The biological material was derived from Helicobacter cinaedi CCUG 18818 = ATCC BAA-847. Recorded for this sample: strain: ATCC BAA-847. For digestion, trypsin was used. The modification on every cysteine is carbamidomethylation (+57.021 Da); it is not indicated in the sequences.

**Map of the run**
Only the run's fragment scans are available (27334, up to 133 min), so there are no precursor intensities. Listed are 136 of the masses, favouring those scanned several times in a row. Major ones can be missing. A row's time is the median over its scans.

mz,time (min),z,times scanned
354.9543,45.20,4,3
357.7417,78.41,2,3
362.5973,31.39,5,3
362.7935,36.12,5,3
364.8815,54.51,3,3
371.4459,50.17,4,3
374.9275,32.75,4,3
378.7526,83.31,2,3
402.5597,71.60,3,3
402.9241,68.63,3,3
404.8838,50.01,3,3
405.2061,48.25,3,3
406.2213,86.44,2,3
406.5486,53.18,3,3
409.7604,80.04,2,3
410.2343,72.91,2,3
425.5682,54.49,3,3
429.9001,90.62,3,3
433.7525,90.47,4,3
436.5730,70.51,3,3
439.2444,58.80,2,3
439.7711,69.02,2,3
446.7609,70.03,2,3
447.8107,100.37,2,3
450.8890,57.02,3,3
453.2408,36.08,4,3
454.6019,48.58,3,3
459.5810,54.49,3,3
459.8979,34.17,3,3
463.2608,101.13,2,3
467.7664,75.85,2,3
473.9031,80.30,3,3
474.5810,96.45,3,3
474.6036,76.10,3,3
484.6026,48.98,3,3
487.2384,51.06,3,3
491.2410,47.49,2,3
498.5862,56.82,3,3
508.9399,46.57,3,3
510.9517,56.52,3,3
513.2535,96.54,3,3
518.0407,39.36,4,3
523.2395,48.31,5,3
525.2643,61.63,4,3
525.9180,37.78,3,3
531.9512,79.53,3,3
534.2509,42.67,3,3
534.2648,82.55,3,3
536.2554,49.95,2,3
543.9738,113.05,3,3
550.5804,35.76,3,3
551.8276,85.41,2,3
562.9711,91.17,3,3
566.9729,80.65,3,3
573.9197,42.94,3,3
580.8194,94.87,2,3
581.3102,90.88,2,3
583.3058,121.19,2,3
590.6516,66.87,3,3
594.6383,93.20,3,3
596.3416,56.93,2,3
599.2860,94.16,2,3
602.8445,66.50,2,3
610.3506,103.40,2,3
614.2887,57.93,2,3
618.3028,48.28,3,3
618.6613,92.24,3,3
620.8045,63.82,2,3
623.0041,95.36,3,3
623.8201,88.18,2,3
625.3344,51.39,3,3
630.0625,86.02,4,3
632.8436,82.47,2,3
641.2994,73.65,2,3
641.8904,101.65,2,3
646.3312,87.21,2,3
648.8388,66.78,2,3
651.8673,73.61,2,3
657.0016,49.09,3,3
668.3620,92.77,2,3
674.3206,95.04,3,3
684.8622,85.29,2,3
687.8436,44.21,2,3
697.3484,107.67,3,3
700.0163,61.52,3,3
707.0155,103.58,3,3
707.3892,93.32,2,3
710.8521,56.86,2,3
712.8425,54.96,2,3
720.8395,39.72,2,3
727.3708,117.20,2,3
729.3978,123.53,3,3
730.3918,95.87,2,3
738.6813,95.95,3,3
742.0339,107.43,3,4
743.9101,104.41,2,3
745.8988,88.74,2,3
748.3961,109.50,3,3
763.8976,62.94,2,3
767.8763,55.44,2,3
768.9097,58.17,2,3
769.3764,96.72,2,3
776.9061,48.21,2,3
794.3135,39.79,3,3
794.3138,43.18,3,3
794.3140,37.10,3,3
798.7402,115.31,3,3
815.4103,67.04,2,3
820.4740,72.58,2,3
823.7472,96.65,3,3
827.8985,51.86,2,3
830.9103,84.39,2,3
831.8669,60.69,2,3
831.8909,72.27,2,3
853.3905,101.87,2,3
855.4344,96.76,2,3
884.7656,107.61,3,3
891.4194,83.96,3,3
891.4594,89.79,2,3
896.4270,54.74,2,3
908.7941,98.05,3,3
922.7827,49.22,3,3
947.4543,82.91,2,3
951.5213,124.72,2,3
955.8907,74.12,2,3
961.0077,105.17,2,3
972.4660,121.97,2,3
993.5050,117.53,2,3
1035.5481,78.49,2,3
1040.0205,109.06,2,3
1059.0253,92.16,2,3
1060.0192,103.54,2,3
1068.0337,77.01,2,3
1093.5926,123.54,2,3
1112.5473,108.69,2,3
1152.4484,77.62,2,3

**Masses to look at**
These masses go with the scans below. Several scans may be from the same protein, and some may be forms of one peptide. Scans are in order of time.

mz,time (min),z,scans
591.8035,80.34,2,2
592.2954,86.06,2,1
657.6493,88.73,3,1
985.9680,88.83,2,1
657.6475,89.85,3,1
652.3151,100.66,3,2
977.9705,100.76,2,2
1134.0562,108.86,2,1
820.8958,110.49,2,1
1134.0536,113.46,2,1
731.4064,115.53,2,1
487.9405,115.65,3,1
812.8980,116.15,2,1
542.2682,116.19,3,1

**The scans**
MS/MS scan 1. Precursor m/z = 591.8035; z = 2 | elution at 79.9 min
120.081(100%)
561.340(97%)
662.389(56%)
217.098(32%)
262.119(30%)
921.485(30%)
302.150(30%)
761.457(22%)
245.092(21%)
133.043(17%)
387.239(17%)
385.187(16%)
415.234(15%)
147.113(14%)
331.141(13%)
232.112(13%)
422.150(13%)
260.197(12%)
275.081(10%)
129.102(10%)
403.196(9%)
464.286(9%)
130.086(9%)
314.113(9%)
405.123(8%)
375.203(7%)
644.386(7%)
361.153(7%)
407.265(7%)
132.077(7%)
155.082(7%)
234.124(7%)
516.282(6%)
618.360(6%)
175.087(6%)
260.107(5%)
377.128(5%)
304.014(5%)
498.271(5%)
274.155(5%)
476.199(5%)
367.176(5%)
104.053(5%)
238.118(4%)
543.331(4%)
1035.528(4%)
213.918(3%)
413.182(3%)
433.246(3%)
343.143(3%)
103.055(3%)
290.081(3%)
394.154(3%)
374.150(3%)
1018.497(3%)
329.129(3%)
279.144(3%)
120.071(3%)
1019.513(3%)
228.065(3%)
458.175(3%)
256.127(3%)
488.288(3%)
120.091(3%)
Fragment matches:
- y1, 147.11
- y2, 260.20
- y3, 407.27
- y4, 464.29
- y5, 561.34
- y6, 662.39
- y7, 761.46
- y8, 921.49
- y9, 1035.53
- b2, 262.12
- b3, 422.15
- y1-H2O, 129.10
- y1-NH3, 130.09
- b2-NH3, 245.09
- b3-NH3, 405.12
- a2, 234.12
- a3, 394.15
- internal PG, 155.08
- internal CV-CO, 232.11
- internal TPG-H2O, 238.12
- internal TPG, 256.13
- internal CV, 260.11
- internal NC, 275.08
- internal PGF, 302.15
- internal CVT-H2O, 343.14
- internal CVT, 361.15
- internal NCV, 374.15
- internal TPGF, 403.20
- internal PGFI, 415.23
- imm(F), 120.08
- imm(C(cam)), 133.04
Sequence: FNCVTPGFIK
Confidence in the match: 99%

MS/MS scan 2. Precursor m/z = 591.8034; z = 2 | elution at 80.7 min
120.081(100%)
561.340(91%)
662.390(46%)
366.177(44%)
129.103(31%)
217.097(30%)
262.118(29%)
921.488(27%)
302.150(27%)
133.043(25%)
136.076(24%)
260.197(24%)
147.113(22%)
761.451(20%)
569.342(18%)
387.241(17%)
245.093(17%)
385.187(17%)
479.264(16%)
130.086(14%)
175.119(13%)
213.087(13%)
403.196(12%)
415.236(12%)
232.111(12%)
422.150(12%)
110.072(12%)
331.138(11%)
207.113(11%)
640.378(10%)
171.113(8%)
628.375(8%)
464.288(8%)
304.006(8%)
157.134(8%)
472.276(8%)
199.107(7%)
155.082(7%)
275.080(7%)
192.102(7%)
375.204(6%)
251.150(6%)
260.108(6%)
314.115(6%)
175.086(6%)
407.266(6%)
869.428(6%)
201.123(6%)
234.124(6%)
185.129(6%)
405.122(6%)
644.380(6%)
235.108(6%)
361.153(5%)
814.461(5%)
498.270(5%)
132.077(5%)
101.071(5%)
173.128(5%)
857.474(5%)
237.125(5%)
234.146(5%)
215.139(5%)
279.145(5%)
The same precursor as scan 1. The peaks in common include that scan's y1, y2, y3, y4, y5, y6, y7 and y8.
Fragment matches:
- y1, 147.11
- y2, 260.20
- y3, 407.27
- y4, 464.29
- y5, 561.34
- y6, 662.39
- y7, 761.45
- y8, 921.49
- b2, 262.12
- b3, 422.15
- y1-H2O, 129.10
- y1-NH3, 130.09
- y6-H2O, 644.38
- b2-NH3, 245.09
- b3-NH3, 405.12
- a2, 234.12
- internal PG, 155.08
- internal TP-CO, 171.11
- internal VT-CO, 173.13
- internal TP, 199.11
- internal VT, 201.12
- internal CV-CO, 232.11
- internal CV, 260.11
- internal NC, 275.08
- internal PGF, 302.15
- internal CVT, 361.15
- internal TPGF, 403.20
- internal PGFI, 415.24
- imm(F), 120.08
- imm(C(cam)), 133.04
Sequence: FNCVTPGFIK
Confidence in the match: 99%

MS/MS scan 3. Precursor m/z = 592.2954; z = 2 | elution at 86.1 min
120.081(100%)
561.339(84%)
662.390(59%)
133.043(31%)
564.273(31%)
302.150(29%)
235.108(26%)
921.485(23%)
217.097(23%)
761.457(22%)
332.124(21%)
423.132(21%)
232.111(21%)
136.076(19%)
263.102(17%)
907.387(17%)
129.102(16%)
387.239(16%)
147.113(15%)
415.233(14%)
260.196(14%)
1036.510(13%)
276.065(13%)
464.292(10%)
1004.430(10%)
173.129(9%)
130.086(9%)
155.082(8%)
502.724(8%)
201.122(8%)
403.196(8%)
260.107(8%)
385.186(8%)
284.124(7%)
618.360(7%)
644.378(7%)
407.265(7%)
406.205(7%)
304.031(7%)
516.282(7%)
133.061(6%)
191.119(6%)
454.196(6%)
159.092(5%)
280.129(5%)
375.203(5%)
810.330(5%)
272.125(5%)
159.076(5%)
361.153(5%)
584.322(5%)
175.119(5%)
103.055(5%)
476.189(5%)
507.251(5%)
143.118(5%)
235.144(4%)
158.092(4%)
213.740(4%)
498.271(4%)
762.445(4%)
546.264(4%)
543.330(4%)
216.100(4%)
Compared with scan 1, the neutral mass is about 0.98 Da heavier. The peaks in common include scan 1's y1, y2, y3, y5, y6, y7 and y8. Moved by the same mass: that scan's b2 to 263.10, b3 to 423.13, y9 to 1036.51.
Fragment matches:
- y1, 147.11
- y2, 260.20
- y3, 407.27
- y5, 561.34
- y6, 662.39
- y7, 761.46
- y8, 921.49
- y9, 1036.51
- b2, 263.10
- b3, 423.13
- y1-H2O, 129.10
- y1-NH3, 130.09
- y6-H2O, 644.38
- a2, 235.11
- internal PG, 155.08
- internal VT-CO, 173.13
- internal VT, 201.12
- internal CV-CO, 232.11
- internal CV, 260.11
- internal N[+0.9840]C, 276.07
- internal PGF, 302.15
- internal CVT, 361.15
- internal TPGF, 403.20
- internal PGFI, 415.23
- imm(F), 120.08
- imm(C(cam)), 133.04
Sequence: FN[+0.9840]CVTPGFIK
Confidence in the match: 99%

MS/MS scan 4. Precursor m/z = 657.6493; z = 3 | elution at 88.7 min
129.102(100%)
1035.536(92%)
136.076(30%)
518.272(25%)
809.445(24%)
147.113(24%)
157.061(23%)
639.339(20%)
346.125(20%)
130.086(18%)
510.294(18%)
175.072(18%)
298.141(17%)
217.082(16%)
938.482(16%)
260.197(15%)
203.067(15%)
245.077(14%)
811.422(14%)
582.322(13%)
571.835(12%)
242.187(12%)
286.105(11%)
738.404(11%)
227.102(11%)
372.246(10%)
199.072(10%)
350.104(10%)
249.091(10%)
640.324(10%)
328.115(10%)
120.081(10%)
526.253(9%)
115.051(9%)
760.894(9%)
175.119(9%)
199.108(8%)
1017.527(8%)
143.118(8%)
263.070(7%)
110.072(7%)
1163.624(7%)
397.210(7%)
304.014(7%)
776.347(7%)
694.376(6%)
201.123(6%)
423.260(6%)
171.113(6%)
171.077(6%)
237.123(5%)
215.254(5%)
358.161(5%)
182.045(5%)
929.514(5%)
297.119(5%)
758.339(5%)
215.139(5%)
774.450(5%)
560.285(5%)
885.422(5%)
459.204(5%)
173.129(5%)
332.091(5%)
Fragment matches:
- y1, 147.11
- y2, 260.20
- y3, 423.26
- y4, 510.29
- y5, 639.34
- y6, 738.40
- y7, 809.45
- y8, 938.48
- y9, 1035.54
- y9++, 518.27
- y10, 1163.62
- y10++, 582.32
- y13++, 760.89
- y14++, 811.42
- b2, 203.07
- b3, 350.10
- y1-H2O, 129.10
- y1-NH3, 130.09
- y2-H2O, 242.19
- y9-H2O, 1017.53
- y12-H2O++, 694.38
- b3-CH4SO, 286.11
- b3-H2O, 332.09
- a2, 175.07
- internal AV-CO, 143.12
- internal AV, 171.11
- internal TD-H2O, 199.07
- internal PE-CO, 199.11
- internal TD, 217.08
- internal PE, 227.10
- internal DE, 245.08
- internal M[+15.9949]T, 249.09
- internal DM[+15.9949], 263.07
- internal PEA, 298.14
- internal TDE-H2O, 328.12
- internal TDE, 346.13
- internal DEL, 358.16
- internal PEAV, 397.21
- internal PEAVE, 526.25
- imm(Y), 136.08
Sequence: SDM[+15.9949]TDELKPEAVESYLK
Confidence in the match: 99%

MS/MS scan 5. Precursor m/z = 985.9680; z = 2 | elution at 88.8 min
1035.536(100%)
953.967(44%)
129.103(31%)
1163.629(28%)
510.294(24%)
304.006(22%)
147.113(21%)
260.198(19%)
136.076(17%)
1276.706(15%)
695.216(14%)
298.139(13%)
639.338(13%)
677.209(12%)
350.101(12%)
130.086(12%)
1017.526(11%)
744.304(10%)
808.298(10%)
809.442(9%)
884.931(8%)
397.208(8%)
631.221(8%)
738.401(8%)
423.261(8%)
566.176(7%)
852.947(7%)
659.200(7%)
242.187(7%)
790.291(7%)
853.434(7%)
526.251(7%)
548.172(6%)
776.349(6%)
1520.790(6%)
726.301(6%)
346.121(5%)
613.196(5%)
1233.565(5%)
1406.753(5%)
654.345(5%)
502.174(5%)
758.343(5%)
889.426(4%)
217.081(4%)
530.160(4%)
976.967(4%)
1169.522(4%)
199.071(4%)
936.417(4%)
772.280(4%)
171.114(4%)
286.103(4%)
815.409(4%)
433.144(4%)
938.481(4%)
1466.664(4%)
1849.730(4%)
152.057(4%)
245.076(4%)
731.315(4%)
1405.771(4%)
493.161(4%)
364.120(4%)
Same neutral mass as scan 4, at another charge and at about the same time. The peaks in common include scan 4's y3, y4, y5, y6, y7, y8, y9 and y10.
Fragment matches:
- y1, 147.11
- y2, 260.20
- y3, 423.26
- y4, 510.29
- y5, 639.34
- y6, 738.40
- y7, 809.44
- y8, 938.48
- y9, 1035.54
- y10, 1163.63
- y11, 1276.71
- y12, 1405.77
- y13, 1520.79
- y15++, 884.93
- b3, 350.10
- b5, 566.18
- b6, 695.22
- b7, 808.30
- b13++, 731.32
- y1-H2O, 129.10
- y1-NH3, 130.09
- y2-H2O, 242.19
- y9-H2O, 1017.53
- b3-CH4SO, 286.10
- b4-H2O, 433.14
- b5-CH4SO, 502.17
- b5-H2O, 548.17
- b6-CH4SO, 631.22
- b6-H2O, 677.21
- b7-CH4SO, 744.30
- b7-H2O, 790.29
- precursor-CH4SO++, 953.97
- precursor-H2O++, 976.97
- internal AV, 171.11
- internal TD-H2O, 199.07
- internal TD, 217.08
- internal DE, 245.08
- internal PEA, 298.14
- internal TDE, 346.12
- internal DM[+15.9949]T, 364.12
- internal PEAV, 397.21
- internal M[+15.9949]TDE, 493.16
- internal PEAVE, 526.25
- imm(Y), 136.08
Sequence: SDM[+15.9949]TDELKPEAVESYLK
Confidence in the match: 99%

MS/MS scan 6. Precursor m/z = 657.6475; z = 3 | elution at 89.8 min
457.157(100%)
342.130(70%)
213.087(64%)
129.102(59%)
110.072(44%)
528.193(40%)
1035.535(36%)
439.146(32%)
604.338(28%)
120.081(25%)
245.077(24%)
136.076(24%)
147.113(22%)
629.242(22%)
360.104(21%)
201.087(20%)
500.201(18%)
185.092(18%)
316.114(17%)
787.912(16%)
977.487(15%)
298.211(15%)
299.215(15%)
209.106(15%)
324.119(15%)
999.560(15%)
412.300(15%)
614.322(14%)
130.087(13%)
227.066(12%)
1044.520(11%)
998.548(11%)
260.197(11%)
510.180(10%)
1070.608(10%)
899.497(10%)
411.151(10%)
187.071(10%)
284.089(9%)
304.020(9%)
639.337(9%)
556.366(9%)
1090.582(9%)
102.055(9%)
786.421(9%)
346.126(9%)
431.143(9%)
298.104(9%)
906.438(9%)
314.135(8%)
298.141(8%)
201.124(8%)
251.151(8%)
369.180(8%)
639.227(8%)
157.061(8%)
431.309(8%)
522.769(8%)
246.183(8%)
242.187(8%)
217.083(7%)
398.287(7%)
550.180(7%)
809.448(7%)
The same neutral mass as scan 5, at another charge. The peaks in common include scan 5's y1, y2, y5, y7 and y9.
Fragment matches:
- y1, 147.11
- y2, 260.20
- y5, 639.34
- y7, 809.45
- y9, 1035.54
- y1-H2O, 129.10
- y1-NH3, 130.09
- y2-H2O, 242.19
- imm(E), 102.06
- imm(Y), 136.08
Sequence: SDM[+15.9949]TDELKPEAVESYLK
Confidence in the match: 90%

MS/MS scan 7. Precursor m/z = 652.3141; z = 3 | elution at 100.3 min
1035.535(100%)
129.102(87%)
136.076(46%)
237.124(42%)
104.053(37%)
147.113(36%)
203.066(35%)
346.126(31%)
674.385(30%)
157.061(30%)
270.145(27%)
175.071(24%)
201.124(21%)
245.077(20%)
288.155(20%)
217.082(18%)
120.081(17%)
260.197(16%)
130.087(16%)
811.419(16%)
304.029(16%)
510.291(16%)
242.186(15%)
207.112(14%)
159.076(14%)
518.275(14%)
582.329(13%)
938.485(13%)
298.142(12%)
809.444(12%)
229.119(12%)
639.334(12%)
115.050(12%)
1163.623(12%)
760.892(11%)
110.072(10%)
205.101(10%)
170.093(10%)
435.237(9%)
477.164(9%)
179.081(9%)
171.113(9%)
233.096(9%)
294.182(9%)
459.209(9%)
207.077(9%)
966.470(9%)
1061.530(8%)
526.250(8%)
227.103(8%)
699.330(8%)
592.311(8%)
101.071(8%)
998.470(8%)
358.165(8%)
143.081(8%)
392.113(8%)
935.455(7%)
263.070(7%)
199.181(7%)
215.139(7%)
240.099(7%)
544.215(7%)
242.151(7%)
Compared with scan 6, this peptide measures about 16.00 Da lighter. The peaks in common include scan 6's y1, y2, y5, y7 and y9.
Fragment matches:
- y1, 147.11
- y2, 260.20
- y4, 510.29
- y5, 639.33
- y7, 809.44
- y8, 938.49
- y9, 1035.54
- y9++, 518.28
- y10, 1163.62
- y13++, 760.89
- y14++, 811.42
- b2, 203.07
- y1-H2O, 129.10
- y1-NH3, 130.09
- y2-H2O, 242.19
- a2, 175.07
- internal PEA, 298.14
- internal TDE, 346.13
- internal TDEL, 459.21
- internal MTDE, 477.16
- internal PEAVE, 526.25
- imm(M), 104.05
- imm(Y), 136.08
Sequence: SDMTDELKPEAVESYLK
Confidence in the match: 99%

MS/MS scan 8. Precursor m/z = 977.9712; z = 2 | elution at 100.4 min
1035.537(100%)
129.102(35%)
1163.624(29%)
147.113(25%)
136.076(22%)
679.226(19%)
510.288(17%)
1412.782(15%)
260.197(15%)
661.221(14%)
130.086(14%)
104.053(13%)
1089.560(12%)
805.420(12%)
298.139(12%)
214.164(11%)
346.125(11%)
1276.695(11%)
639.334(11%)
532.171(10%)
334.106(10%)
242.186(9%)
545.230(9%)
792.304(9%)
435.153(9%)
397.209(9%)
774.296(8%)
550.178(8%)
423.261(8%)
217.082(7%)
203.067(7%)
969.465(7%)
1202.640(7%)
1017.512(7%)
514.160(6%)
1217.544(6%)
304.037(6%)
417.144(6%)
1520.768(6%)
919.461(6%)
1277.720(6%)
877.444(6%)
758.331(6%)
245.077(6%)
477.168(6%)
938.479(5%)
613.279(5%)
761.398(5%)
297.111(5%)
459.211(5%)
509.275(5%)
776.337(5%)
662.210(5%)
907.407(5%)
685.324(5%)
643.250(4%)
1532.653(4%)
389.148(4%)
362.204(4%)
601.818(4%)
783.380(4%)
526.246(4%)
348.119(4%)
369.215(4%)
Same neutral mass as scan 7, in a different charge state and at about the same time. The peaks in common include that scan's b2, y1, y2, y4, y5, y8, y9 and y10.
Fragment matches:
- y1, 147.11
- y2, 260.20
- y3, 423.26
- y4, 510.29
- y5, 639.33
- y8, 938.48
- y9, 1035.54
- y10, 1163.62
- y11, 1276.70
- y13, 1520.77
- b2, 203.07
- b3, 334.11
- b4, 435.15
- b5, 550.18
- b6, 679.23
- b7, 792.30
- b11, 1217.54
- b14, 1532.65
- y1-H2O, 129.10
- y1-NH3, 130.09
- y2-H2O, 242.19
- y9-H2O, 1017.51
- y9-H2O++, 509.28
- b4-H2O, 417.14
- b5-H2O, 532.17
- b6-H2O, 661.22
- b7-H2O, 774.30
- b14-NH3++, 758.33
- precursor-NH3++, 969.47
- internal TD, 217.08
- internal DE, 245.08
- internal PEA, 298.14
- internal TDE, 346.13
- internal DMT, 348.12
- internal PEAV, 397.21
- internal TDEL, 459.21
- internal PEAVE, 526.25
- internal PEAVES, 613.28
- imm(M), 104.05
- imm(Y), 136.08
Sequence: SDMTDELKPEAVESYLK
Confidence in the match: 99%

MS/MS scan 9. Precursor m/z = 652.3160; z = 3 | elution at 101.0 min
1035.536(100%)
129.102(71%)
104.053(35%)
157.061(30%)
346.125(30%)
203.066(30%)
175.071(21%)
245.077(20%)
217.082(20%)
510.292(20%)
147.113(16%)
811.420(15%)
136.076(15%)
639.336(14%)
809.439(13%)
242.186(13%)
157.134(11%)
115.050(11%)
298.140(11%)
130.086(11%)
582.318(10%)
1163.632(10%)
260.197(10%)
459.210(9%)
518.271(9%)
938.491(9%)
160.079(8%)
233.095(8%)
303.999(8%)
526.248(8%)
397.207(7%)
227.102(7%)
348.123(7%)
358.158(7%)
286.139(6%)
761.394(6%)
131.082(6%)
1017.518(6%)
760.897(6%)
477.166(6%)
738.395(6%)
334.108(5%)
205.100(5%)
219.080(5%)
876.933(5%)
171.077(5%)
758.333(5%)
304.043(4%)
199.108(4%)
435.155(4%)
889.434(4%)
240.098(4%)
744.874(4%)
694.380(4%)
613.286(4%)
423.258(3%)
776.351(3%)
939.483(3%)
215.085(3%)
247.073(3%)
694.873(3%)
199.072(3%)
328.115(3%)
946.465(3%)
Same neutral mass as scan 8, at another charge. The peaks in common include scan 8's y1, y2, y3, y4, y5, y8, y9 and y10.
Fragment matches:
- y1, 147.11
- y2, 260.20
- y3, 423.26
- y4, 510.29
- y5, 639.34
- y7, 809.44
- y8, 938.49
- y9, 1035.54
- y9++, 518.27
- y10, 1163.63
- y10++, 582.32
- y13++, 760.90
- y14++, 811.42
- y15++, 876.93
- b2, 203.07
- b3, 334.11
- b4, 435.16
- y1-H2O, 129.10
- y1-NH3, 130.09
- y2-H2O, 242.19
- y9-H2O, 1017.52
- y12-H2O++, 694.38
- y12-NH3++, 694.87
- b14-NH3++, 758.33
- a2, 175.07
- internal TD-H2O, 199.07
- internal PE-CO, 199.11
- internal MT-CO, 205.10
- internal MT-H2O, 215.09
- internal TD, 217.08
- internal DM-CO, 219.08
- internal PE, 227.10
- internal MT, 233.10
- internal DE, 245.08
- internal DM, 247.07
- internal PEA, 298.14
- internal TDE-H2O, 328.12
- internal TDE, 346.13
- internal DMT, 348.12
- internal DEL, 358.16
- internal PEAV, 397.21
- internal TDEL, 459.21
- internal MTDE, 477.17
- internal PEAVE, 526.25
- internal PEAVES, 613.29
- imm(M), 104.05
- imm(Y), 136.08
- y13++ M+1, 761.39
Sequence: SDMTDELKPEAVESYLK
Confidence in the match: 99%

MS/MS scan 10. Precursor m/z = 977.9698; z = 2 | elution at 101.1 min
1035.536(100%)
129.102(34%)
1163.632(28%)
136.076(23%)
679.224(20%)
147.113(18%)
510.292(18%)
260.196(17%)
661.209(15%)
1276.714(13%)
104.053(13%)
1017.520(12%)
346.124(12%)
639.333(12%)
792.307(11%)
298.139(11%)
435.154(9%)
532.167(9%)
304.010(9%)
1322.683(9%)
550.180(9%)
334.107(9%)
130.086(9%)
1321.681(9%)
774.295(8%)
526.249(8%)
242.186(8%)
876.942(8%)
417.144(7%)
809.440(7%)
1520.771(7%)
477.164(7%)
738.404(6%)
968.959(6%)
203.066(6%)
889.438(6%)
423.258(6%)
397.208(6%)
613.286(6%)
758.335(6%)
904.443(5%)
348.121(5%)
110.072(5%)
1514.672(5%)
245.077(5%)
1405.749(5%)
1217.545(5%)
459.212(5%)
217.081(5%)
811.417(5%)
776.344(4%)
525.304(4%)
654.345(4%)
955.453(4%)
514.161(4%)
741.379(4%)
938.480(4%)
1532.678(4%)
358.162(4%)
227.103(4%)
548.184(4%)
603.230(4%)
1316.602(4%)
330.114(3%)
Same neutral mass as scan 9, at another charge and at about the same time. Recurring here: scan 9's y4, y5, y7, y8, y9, y10, y14++ and y15++.
Fragment matches:
- y1, 147.11
- y2, 260.20
- y3, 423.26
- y4, 510.29
- y5, 639.33
- y6, 738.40
- y7, 809.44
- y8, 938.48
- y9, 1035.54
- y10, 1163.63
- y11, 1276.71
- y12, 1405.75
- y13, 1520.77
- y14++, 811.42
- y15++, 876.94
- b2, 203.07
- b3, 334.11
- b4, 435.15
- b5, 550.18
- b6, 679.22
- b7, 792.31
- b11, 1217.55
- b12, 1316.60
- b14, 1532.68
- y1-H2O, 129.10
- y1-NH3, 130.09
- y2-H2O, 242.19
- y9-H2O, 1017.52
- b4-H2O, 417.14
- b5-H2O, 532.17
- b6-H2O, 661.21
- b7-H2O, 774.30
- b14-H2O, 1514.67
- b14-NH3++, 758.34
- precursor-H2O++, 968.96
- internal TD, 217.08
- internal PE, 227.10
- internal DE, 245.08
- internal PEA, 298.14
- internal DMT-H2O, 330.11
- internal TDE, 346.12
- internal DMT, 348.12
- internal DEL, 358.16
- internal PEAV, 397.21
- internal MTDE, 477.16
- internal PEAVE, 526.25
- internal PEAVES, 613.29
- imm(M), 104.05
- imm(Y), 136.08
Sequence: SDMTDELKPEAVESYLK
Confidence in the match: 99%

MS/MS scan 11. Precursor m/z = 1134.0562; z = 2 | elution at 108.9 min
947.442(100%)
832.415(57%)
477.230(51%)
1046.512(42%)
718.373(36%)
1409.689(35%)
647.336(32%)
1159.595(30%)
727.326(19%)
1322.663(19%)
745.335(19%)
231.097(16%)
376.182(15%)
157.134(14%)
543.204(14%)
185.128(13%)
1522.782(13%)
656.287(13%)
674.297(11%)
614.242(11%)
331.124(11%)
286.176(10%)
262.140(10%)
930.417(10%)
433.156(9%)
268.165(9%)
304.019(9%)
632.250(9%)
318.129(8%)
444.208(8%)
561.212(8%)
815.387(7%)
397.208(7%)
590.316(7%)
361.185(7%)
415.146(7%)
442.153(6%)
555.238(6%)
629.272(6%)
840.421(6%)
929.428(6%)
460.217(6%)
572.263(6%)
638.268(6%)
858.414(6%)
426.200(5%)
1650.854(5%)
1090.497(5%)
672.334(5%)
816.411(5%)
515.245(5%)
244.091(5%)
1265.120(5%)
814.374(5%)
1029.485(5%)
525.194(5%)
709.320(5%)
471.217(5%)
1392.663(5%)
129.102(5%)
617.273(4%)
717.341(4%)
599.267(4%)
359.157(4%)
Fragment matches:
- y2, 262.14
- y3, 376.18
- y4, 477.23
- y5, 590.32
- y6, 647.34
- y7, 718.37
- y8, 832.42
- y9, 947.44
- y10, 1046.51
- y11, 1159.60
- y12, 1322.66
- y13, 1409.69
- y14, 1522.78
- b2, 185.13
- b3, 286.18
- b6, 617.27
- b7, 674.30
- b8, 745.34
- b9, 858.41
- y1-H2O, 129.10
- y3-NH3, 359.16
- y8-NH3, 815.39
- y9-H2O, 929.43
- y9-NH3, 930.42
- y10-NH3, 1029.49
- y13-NH3, 1392.66
- b3-H2O, 268.17
- b4-H2O, 397.21
- b6-H2O, 599.27
- b7-H2O, 656.29
- b8-H2O, 727.33
- b11-H2O, 1090.50
- a2, 157.13
- a8, 717.34
- internal TE, 231.10
- internal DGA, 244.09
- internal TES, 318.13
- internal TND, 331.12
- internal TESD, 433.16
- internal ITND, 444.21
Sequence: AITESDGALSYLVN[+0.9840]NAGITNDK
Confidence in the match: 90%
Close rivals: AITESDGALSYLVNN[+0.9840]AGITNDK (10%)

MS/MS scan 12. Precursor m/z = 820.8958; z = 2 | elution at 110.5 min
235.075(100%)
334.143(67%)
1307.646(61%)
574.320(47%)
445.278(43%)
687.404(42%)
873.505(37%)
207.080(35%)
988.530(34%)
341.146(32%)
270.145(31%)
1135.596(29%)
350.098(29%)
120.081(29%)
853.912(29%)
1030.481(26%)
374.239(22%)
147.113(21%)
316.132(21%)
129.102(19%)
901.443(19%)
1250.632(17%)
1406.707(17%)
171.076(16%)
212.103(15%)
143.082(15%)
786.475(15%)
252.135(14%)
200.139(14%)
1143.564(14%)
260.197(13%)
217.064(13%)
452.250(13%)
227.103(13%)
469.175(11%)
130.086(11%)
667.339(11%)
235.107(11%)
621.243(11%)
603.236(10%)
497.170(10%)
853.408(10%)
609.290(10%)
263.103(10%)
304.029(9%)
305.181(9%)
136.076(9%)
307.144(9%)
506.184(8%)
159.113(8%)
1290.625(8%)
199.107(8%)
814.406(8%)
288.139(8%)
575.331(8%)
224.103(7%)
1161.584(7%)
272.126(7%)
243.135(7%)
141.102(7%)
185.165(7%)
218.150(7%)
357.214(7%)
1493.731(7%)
Fragment matches:
- y1, 147.11
- y2, 260.20
- y3, 374.24
- y4, 445.28
- y5, 574.32
- y6, 687.40
- y7, 786.48
- y8, 873.51
- y9, 988.53
- y10, 1135.60
- y11, 1250.63
- y12, 1307.65
- y13, 1406.71
- b2, 235.08
- b3, 334.14
- y1-H2O, 129.10
- y1-NH3, 130.09
- y3-NH3, 357.21
- y12-NH3, 1290.63
- b2-CH4SO, 171.08
- b2-H2O, 217.06
- b3-CH4SO, 270.15
- b3-H2O, 316.13
- a2, 207.08
- internal DF-CO, 235.11
- internal IE, 243.14
- internal DF, 263.10
- internal VGD, 272.13
- imm(F), 120.08
Sequence: M[+15.9949]SVGDFDSVIEANLK
Confidence in the match: 99%
Probably co-isolated: M[+15.9949]SDFIESFSQFSAK (2+, m/z 820.37): y2 218.15, y3 305.18, b3 350.10, y4 452.25, b4 497.17, y6 667.34, y7 814.41, y8 901.44, y9 1030.48, y10 1143.56

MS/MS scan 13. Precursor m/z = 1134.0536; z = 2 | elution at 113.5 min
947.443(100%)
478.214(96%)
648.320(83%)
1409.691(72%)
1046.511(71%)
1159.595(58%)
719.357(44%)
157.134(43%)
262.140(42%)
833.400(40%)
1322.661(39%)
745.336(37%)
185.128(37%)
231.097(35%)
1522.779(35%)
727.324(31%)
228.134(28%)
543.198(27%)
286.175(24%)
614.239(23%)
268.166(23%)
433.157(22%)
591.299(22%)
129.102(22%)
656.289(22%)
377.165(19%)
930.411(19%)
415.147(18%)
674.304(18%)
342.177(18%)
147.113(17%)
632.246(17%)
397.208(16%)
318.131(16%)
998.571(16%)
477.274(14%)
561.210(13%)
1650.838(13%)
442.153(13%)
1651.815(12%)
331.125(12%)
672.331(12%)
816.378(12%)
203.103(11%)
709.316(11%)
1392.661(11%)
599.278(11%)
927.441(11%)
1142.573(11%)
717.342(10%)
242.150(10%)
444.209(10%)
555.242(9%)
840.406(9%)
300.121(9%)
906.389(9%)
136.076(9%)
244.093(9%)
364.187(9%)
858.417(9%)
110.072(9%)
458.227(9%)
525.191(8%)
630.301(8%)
The same precursor as scan 11, but 5 min later. A modification may sit on another residue here, which would move the fragments between the two sites. Recurring here: scan 11's b9, y2, y9, y10, y11, y12, y13 and y14.
Fragment matches:
- y1, 147.11
- y2, 262.14
- y3, 377.17
- y4, 478.21
- y5, 591.30
- y6, 648.32
- y7, 719.36
- y8, 833.40
- y9, 947.44
- y10, 1046.51
- y11, 1159.60
- y12, 1322.66
- y13, 1409.69
- y14, 1522.78
- y16, 1650.84
- b2, 185.13
- b3, 286.18
- b7, 674.30
- b8, 745.34
- b9, 858.42
- y1-H2O, 129.10
- y8-NH3, 816.38
- y9-NH3, 930.41
- y11-NH3, 1142.57
- y13-NH3, 1392.66
- b3-H2O, 268.17
- b4-H2O, 397.21
- b7-H2O, 656.29
- b8-H2O, 727.32
- b9-H2O, 840.41
- b10-H2O, 927.44
- a2, 157.13
- a8, 717.34
- internal TE-CO, 203.10
- internal TE, 231.10
- internal GAL, 242.15
- internal DGA, 244.09
- internal TES-H2O, 300.12
- internal TES, 318.13
- internal SDGA, 331.13
- internal LSY, 364.19
- internal TESD, 433.16
- internal LSYL, 477.27
- imm(Y), 136.08
Sequence: AITESDGALSYLVNNAGITN[+0.9840]DK
Confidence in the match: 99%

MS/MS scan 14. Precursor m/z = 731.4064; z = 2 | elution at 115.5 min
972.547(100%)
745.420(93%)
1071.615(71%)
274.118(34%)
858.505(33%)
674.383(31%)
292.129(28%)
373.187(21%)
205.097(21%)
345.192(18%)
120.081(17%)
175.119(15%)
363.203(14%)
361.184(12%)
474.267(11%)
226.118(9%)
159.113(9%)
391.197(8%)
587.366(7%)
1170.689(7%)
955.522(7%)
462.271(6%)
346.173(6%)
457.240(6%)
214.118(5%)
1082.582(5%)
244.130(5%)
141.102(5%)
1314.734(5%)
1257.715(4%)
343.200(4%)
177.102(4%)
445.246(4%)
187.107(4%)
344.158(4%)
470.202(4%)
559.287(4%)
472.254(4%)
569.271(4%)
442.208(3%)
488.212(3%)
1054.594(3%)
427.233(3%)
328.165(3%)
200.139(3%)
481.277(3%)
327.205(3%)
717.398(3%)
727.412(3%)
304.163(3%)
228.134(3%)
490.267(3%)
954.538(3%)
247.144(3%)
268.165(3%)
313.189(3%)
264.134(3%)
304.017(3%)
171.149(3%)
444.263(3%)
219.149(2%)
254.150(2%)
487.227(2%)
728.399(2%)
Fragment matches:
- y1, 175.12
- y2, 304.16
- y3, 361.18
- y4, 474.27
- y6, 674.38
- y7, 745.42
- y8, 858.51
- y9, 972.55
- y10, 1071.62
- y11, 1170.69
- y12, 1257.72
- y13, 1314.73
- b2, 205.10
- b3, 292.13
- b4, 391.20
- b5, 490.27
- b7, 717.40
- y3-NH3, 344.16
- y4-NH3, 457.24
- y7-H2O, 727.41
- y7-NH3, 728.40
- y9-H2O, 954.54
- y9-NH3, 955.52
- y10-NH3, 1054.59
- b3-H2O, 274.12
- b4-H2O, 373.19
- b5-H2O, 472.25
- a2, 177.10
- a3, 264.13
- a4, 363.20
- a5, 462.27
- internal SV-CO, 159.11
- internal SV, 187.11
- internal NI-CO, 200.14
- internal VN, 214.12
- internal GSV-H2O, 226.12
- internal NI, 228.13
- internal GSV, 244.13
- internal VVN, 313.19
- internal VNI, 327.21
- internal GSVV, 343.20
- imm(F), 120.08
Sequence: FGSVVNIASIIGER
Confidence in the match: 99%

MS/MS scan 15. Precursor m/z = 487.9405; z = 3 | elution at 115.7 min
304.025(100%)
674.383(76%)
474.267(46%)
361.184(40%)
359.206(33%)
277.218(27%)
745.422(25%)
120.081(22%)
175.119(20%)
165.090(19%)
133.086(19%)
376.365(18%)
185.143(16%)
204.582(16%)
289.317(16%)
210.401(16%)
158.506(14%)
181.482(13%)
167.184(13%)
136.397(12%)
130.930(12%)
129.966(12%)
Same neutral mass as scan 14, at another charge and at about the same time. The peaks in common include that scan's y1, y3, y4, y6 and y7.
Fragment matches:
- y1, 175.12
- y3, 361.18
- y4, 474.27
- y6, 674.38
- y7, 745.42
- imm(F), 120.08
Sequence: FGSVVNIASIIGER
Confidence in the match: 90%

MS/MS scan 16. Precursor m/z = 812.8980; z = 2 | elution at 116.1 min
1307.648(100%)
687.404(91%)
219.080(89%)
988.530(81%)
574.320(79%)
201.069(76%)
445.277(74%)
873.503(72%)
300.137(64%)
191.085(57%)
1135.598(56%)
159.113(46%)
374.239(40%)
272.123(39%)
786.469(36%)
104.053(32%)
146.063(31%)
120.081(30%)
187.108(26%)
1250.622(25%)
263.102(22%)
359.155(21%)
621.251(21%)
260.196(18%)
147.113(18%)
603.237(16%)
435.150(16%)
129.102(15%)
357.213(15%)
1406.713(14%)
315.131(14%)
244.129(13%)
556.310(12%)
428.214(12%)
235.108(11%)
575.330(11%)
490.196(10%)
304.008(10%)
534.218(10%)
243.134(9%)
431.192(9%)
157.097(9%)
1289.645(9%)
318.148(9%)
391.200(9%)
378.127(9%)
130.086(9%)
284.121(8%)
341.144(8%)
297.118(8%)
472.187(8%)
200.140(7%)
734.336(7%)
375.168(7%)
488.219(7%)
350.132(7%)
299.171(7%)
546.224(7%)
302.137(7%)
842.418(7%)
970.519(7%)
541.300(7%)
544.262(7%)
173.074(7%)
Relative to scan 12, this peptide measures about 16.00 Da lighter. Shared peaks include that scan's y6, y7, y8, y9, y10, y11, y12 and y13. Moved by the same mass: scan 12's b2 to 219.08, b3 to 318.15.
Fragment matches:
- y1, 147.11
- y2, 260.20
- y3, 374.24
- y4, 445.28
- y5, 574.32
- y6, 687.40
- y7, 786.47
- y8, 873.50
- y9, 988.53
- y10, 1135.60
- y11, 1250.62
- y12, 1307.65
- y13, 1406.71
- b2, 219.08
- b3, 318.15
- b4, 375.17
- b5, 490.20
- y1-H2O, 129.10
- y1-NH3, 130.09
- y3-NH3, 357.21
- y5-H2O, 556.31
- y9-H2O, 970.52
- y12-H2O, 1289.65
- b2-H2O, 201.07
- b3-H2O, 300.14
- b5-H2O, 472.19
- a2, 191.09
- internal VG, 157.10
- internal SV-CO, 159.11
- internal SV, 187.11
- internal DF-CO, 235.11
- internal IE, 243.13
- internal SVG, 244.13
- internal DF, 263.10
- internal VGD, 272.12
- internal DSV-H2O, 284.12
- internal EAN-H2O, 297.12
- internal ANL, 299.17
- internal DSV, 302.14
- internal EAN, 315.13
- internal FDS, 350.13
- internal SVGD, 359.16
- internal DFD, 378.13
- internal IEAN, 428.21
- internal GDFD, 435.15
- imm(M), 104.05
- imm(F), 120.08
Sequence: MSVGDFDSVIEANLK
Confidence in the match: 99%

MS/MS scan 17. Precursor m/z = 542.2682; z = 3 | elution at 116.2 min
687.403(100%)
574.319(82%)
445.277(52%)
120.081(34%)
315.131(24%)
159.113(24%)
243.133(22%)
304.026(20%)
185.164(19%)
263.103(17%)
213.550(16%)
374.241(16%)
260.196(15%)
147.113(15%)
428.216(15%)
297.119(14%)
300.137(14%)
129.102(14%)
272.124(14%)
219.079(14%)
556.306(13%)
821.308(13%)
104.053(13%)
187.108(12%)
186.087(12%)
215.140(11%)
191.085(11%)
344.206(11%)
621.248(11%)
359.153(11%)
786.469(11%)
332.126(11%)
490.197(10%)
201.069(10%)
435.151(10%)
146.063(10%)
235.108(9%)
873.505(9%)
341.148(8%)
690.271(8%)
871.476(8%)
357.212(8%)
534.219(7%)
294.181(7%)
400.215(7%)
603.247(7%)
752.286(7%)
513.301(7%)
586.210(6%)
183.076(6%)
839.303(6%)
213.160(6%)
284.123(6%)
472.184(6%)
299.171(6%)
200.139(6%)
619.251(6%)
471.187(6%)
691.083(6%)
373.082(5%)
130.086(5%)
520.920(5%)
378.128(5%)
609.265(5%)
Same neutral mass as scan 16, at another charge and at about the same time. Recurring here: that scan's y1, y2, y3, y4, y5, y6, y7 and y8.
Fragment matches:
- y1, 147.11
- y2, 260.20
- y3, 374.24
- y4, 445.28
- y5, 574.32
- y6, 687.40
- y6++, 344.21
- y7, 786.47
- y8, 873.51
- b2, 219.08
- b5, 490.20
- b7, 752.29
- y1-H2O, 129.10
- y1-NH3, 130.09
- y3-NH3, 357.21
- y5-H2O, 556.31
- b2-H2O, 201.07
- b3-H2O, 300.14
- b5-H2O, 472.18
- b6-H2O, 619.25
- b8-H2O, 821.31
- a2, 191.09
- internal SV-CO, 159.11
- internal VI-CO, 185.16
- internal AN, 186.09
- internal SV, 187.11
- internal VI, 213.16
- internal IE-CO, 215.14
- internal DF-CO, 235.11
- internal IE, 243.13
- internal DF, 263.10
- internal VGD, 272.12
- internal EAN-H2O, 297.12
- internal ANL, 299.17
- internal EAN, 315.13
- internal SVGD, 359.15
- internal DFD, 378.13
- internal IEAN, 428.22
- internal GDFD, 435.15
- imm(M), 104.05
- imm(F), 120.08
Sequence: MSVGDFDSVIEANLK
Confidence in the match: 99%

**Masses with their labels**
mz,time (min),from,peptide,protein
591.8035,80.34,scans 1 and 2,FNCVTPGFIK,fabG
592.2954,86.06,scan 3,FN[+0.9840]CVTPGFIK,fabG
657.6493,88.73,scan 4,SDM[+15.9949]TDELKPEAVESYLK,fabG
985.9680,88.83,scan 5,SDM[+15.9949]TDELKPEAVESYLK,fabG
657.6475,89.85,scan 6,SDM[+15.9949]TDELKPEAVESYLK,fabG
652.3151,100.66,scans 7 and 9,SDMTDELKPEAVESYLK,fabG
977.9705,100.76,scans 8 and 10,SDMTDELKPEAVESYLK,fabG
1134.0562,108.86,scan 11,AITESDGALSYLVN[+0.9840]NAGITNDK (site uncertain),fabG
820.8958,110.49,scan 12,M[+15.9949]SVGDFDSVIEANLK,fabG
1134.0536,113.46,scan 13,AITESDGALSYLVNNAGITN[+0.9840]DK,fabG
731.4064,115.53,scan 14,FGSVVNIASIIGER,fabG
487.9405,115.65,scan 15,FGSVVNIASIIGER,fabG
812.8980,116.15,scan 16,MSVGDFDSVIEANLK,fabG
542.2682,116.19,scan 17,MSVGDFDSVIEANLK,fabG

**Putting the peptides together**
- Scans 1, 2, 3, 4, 5, 6, 7, 8, 9, 10, 11, 12, 13, 14, 15, 16 and 17: 5 peptides of 3-oxoacyl-[acyl-carrier-protein] reductase (fabG, A0AAI8MLH5). These scans cover residues 76-97, 102-116, 134-147 and 180-206 of its 247 residues.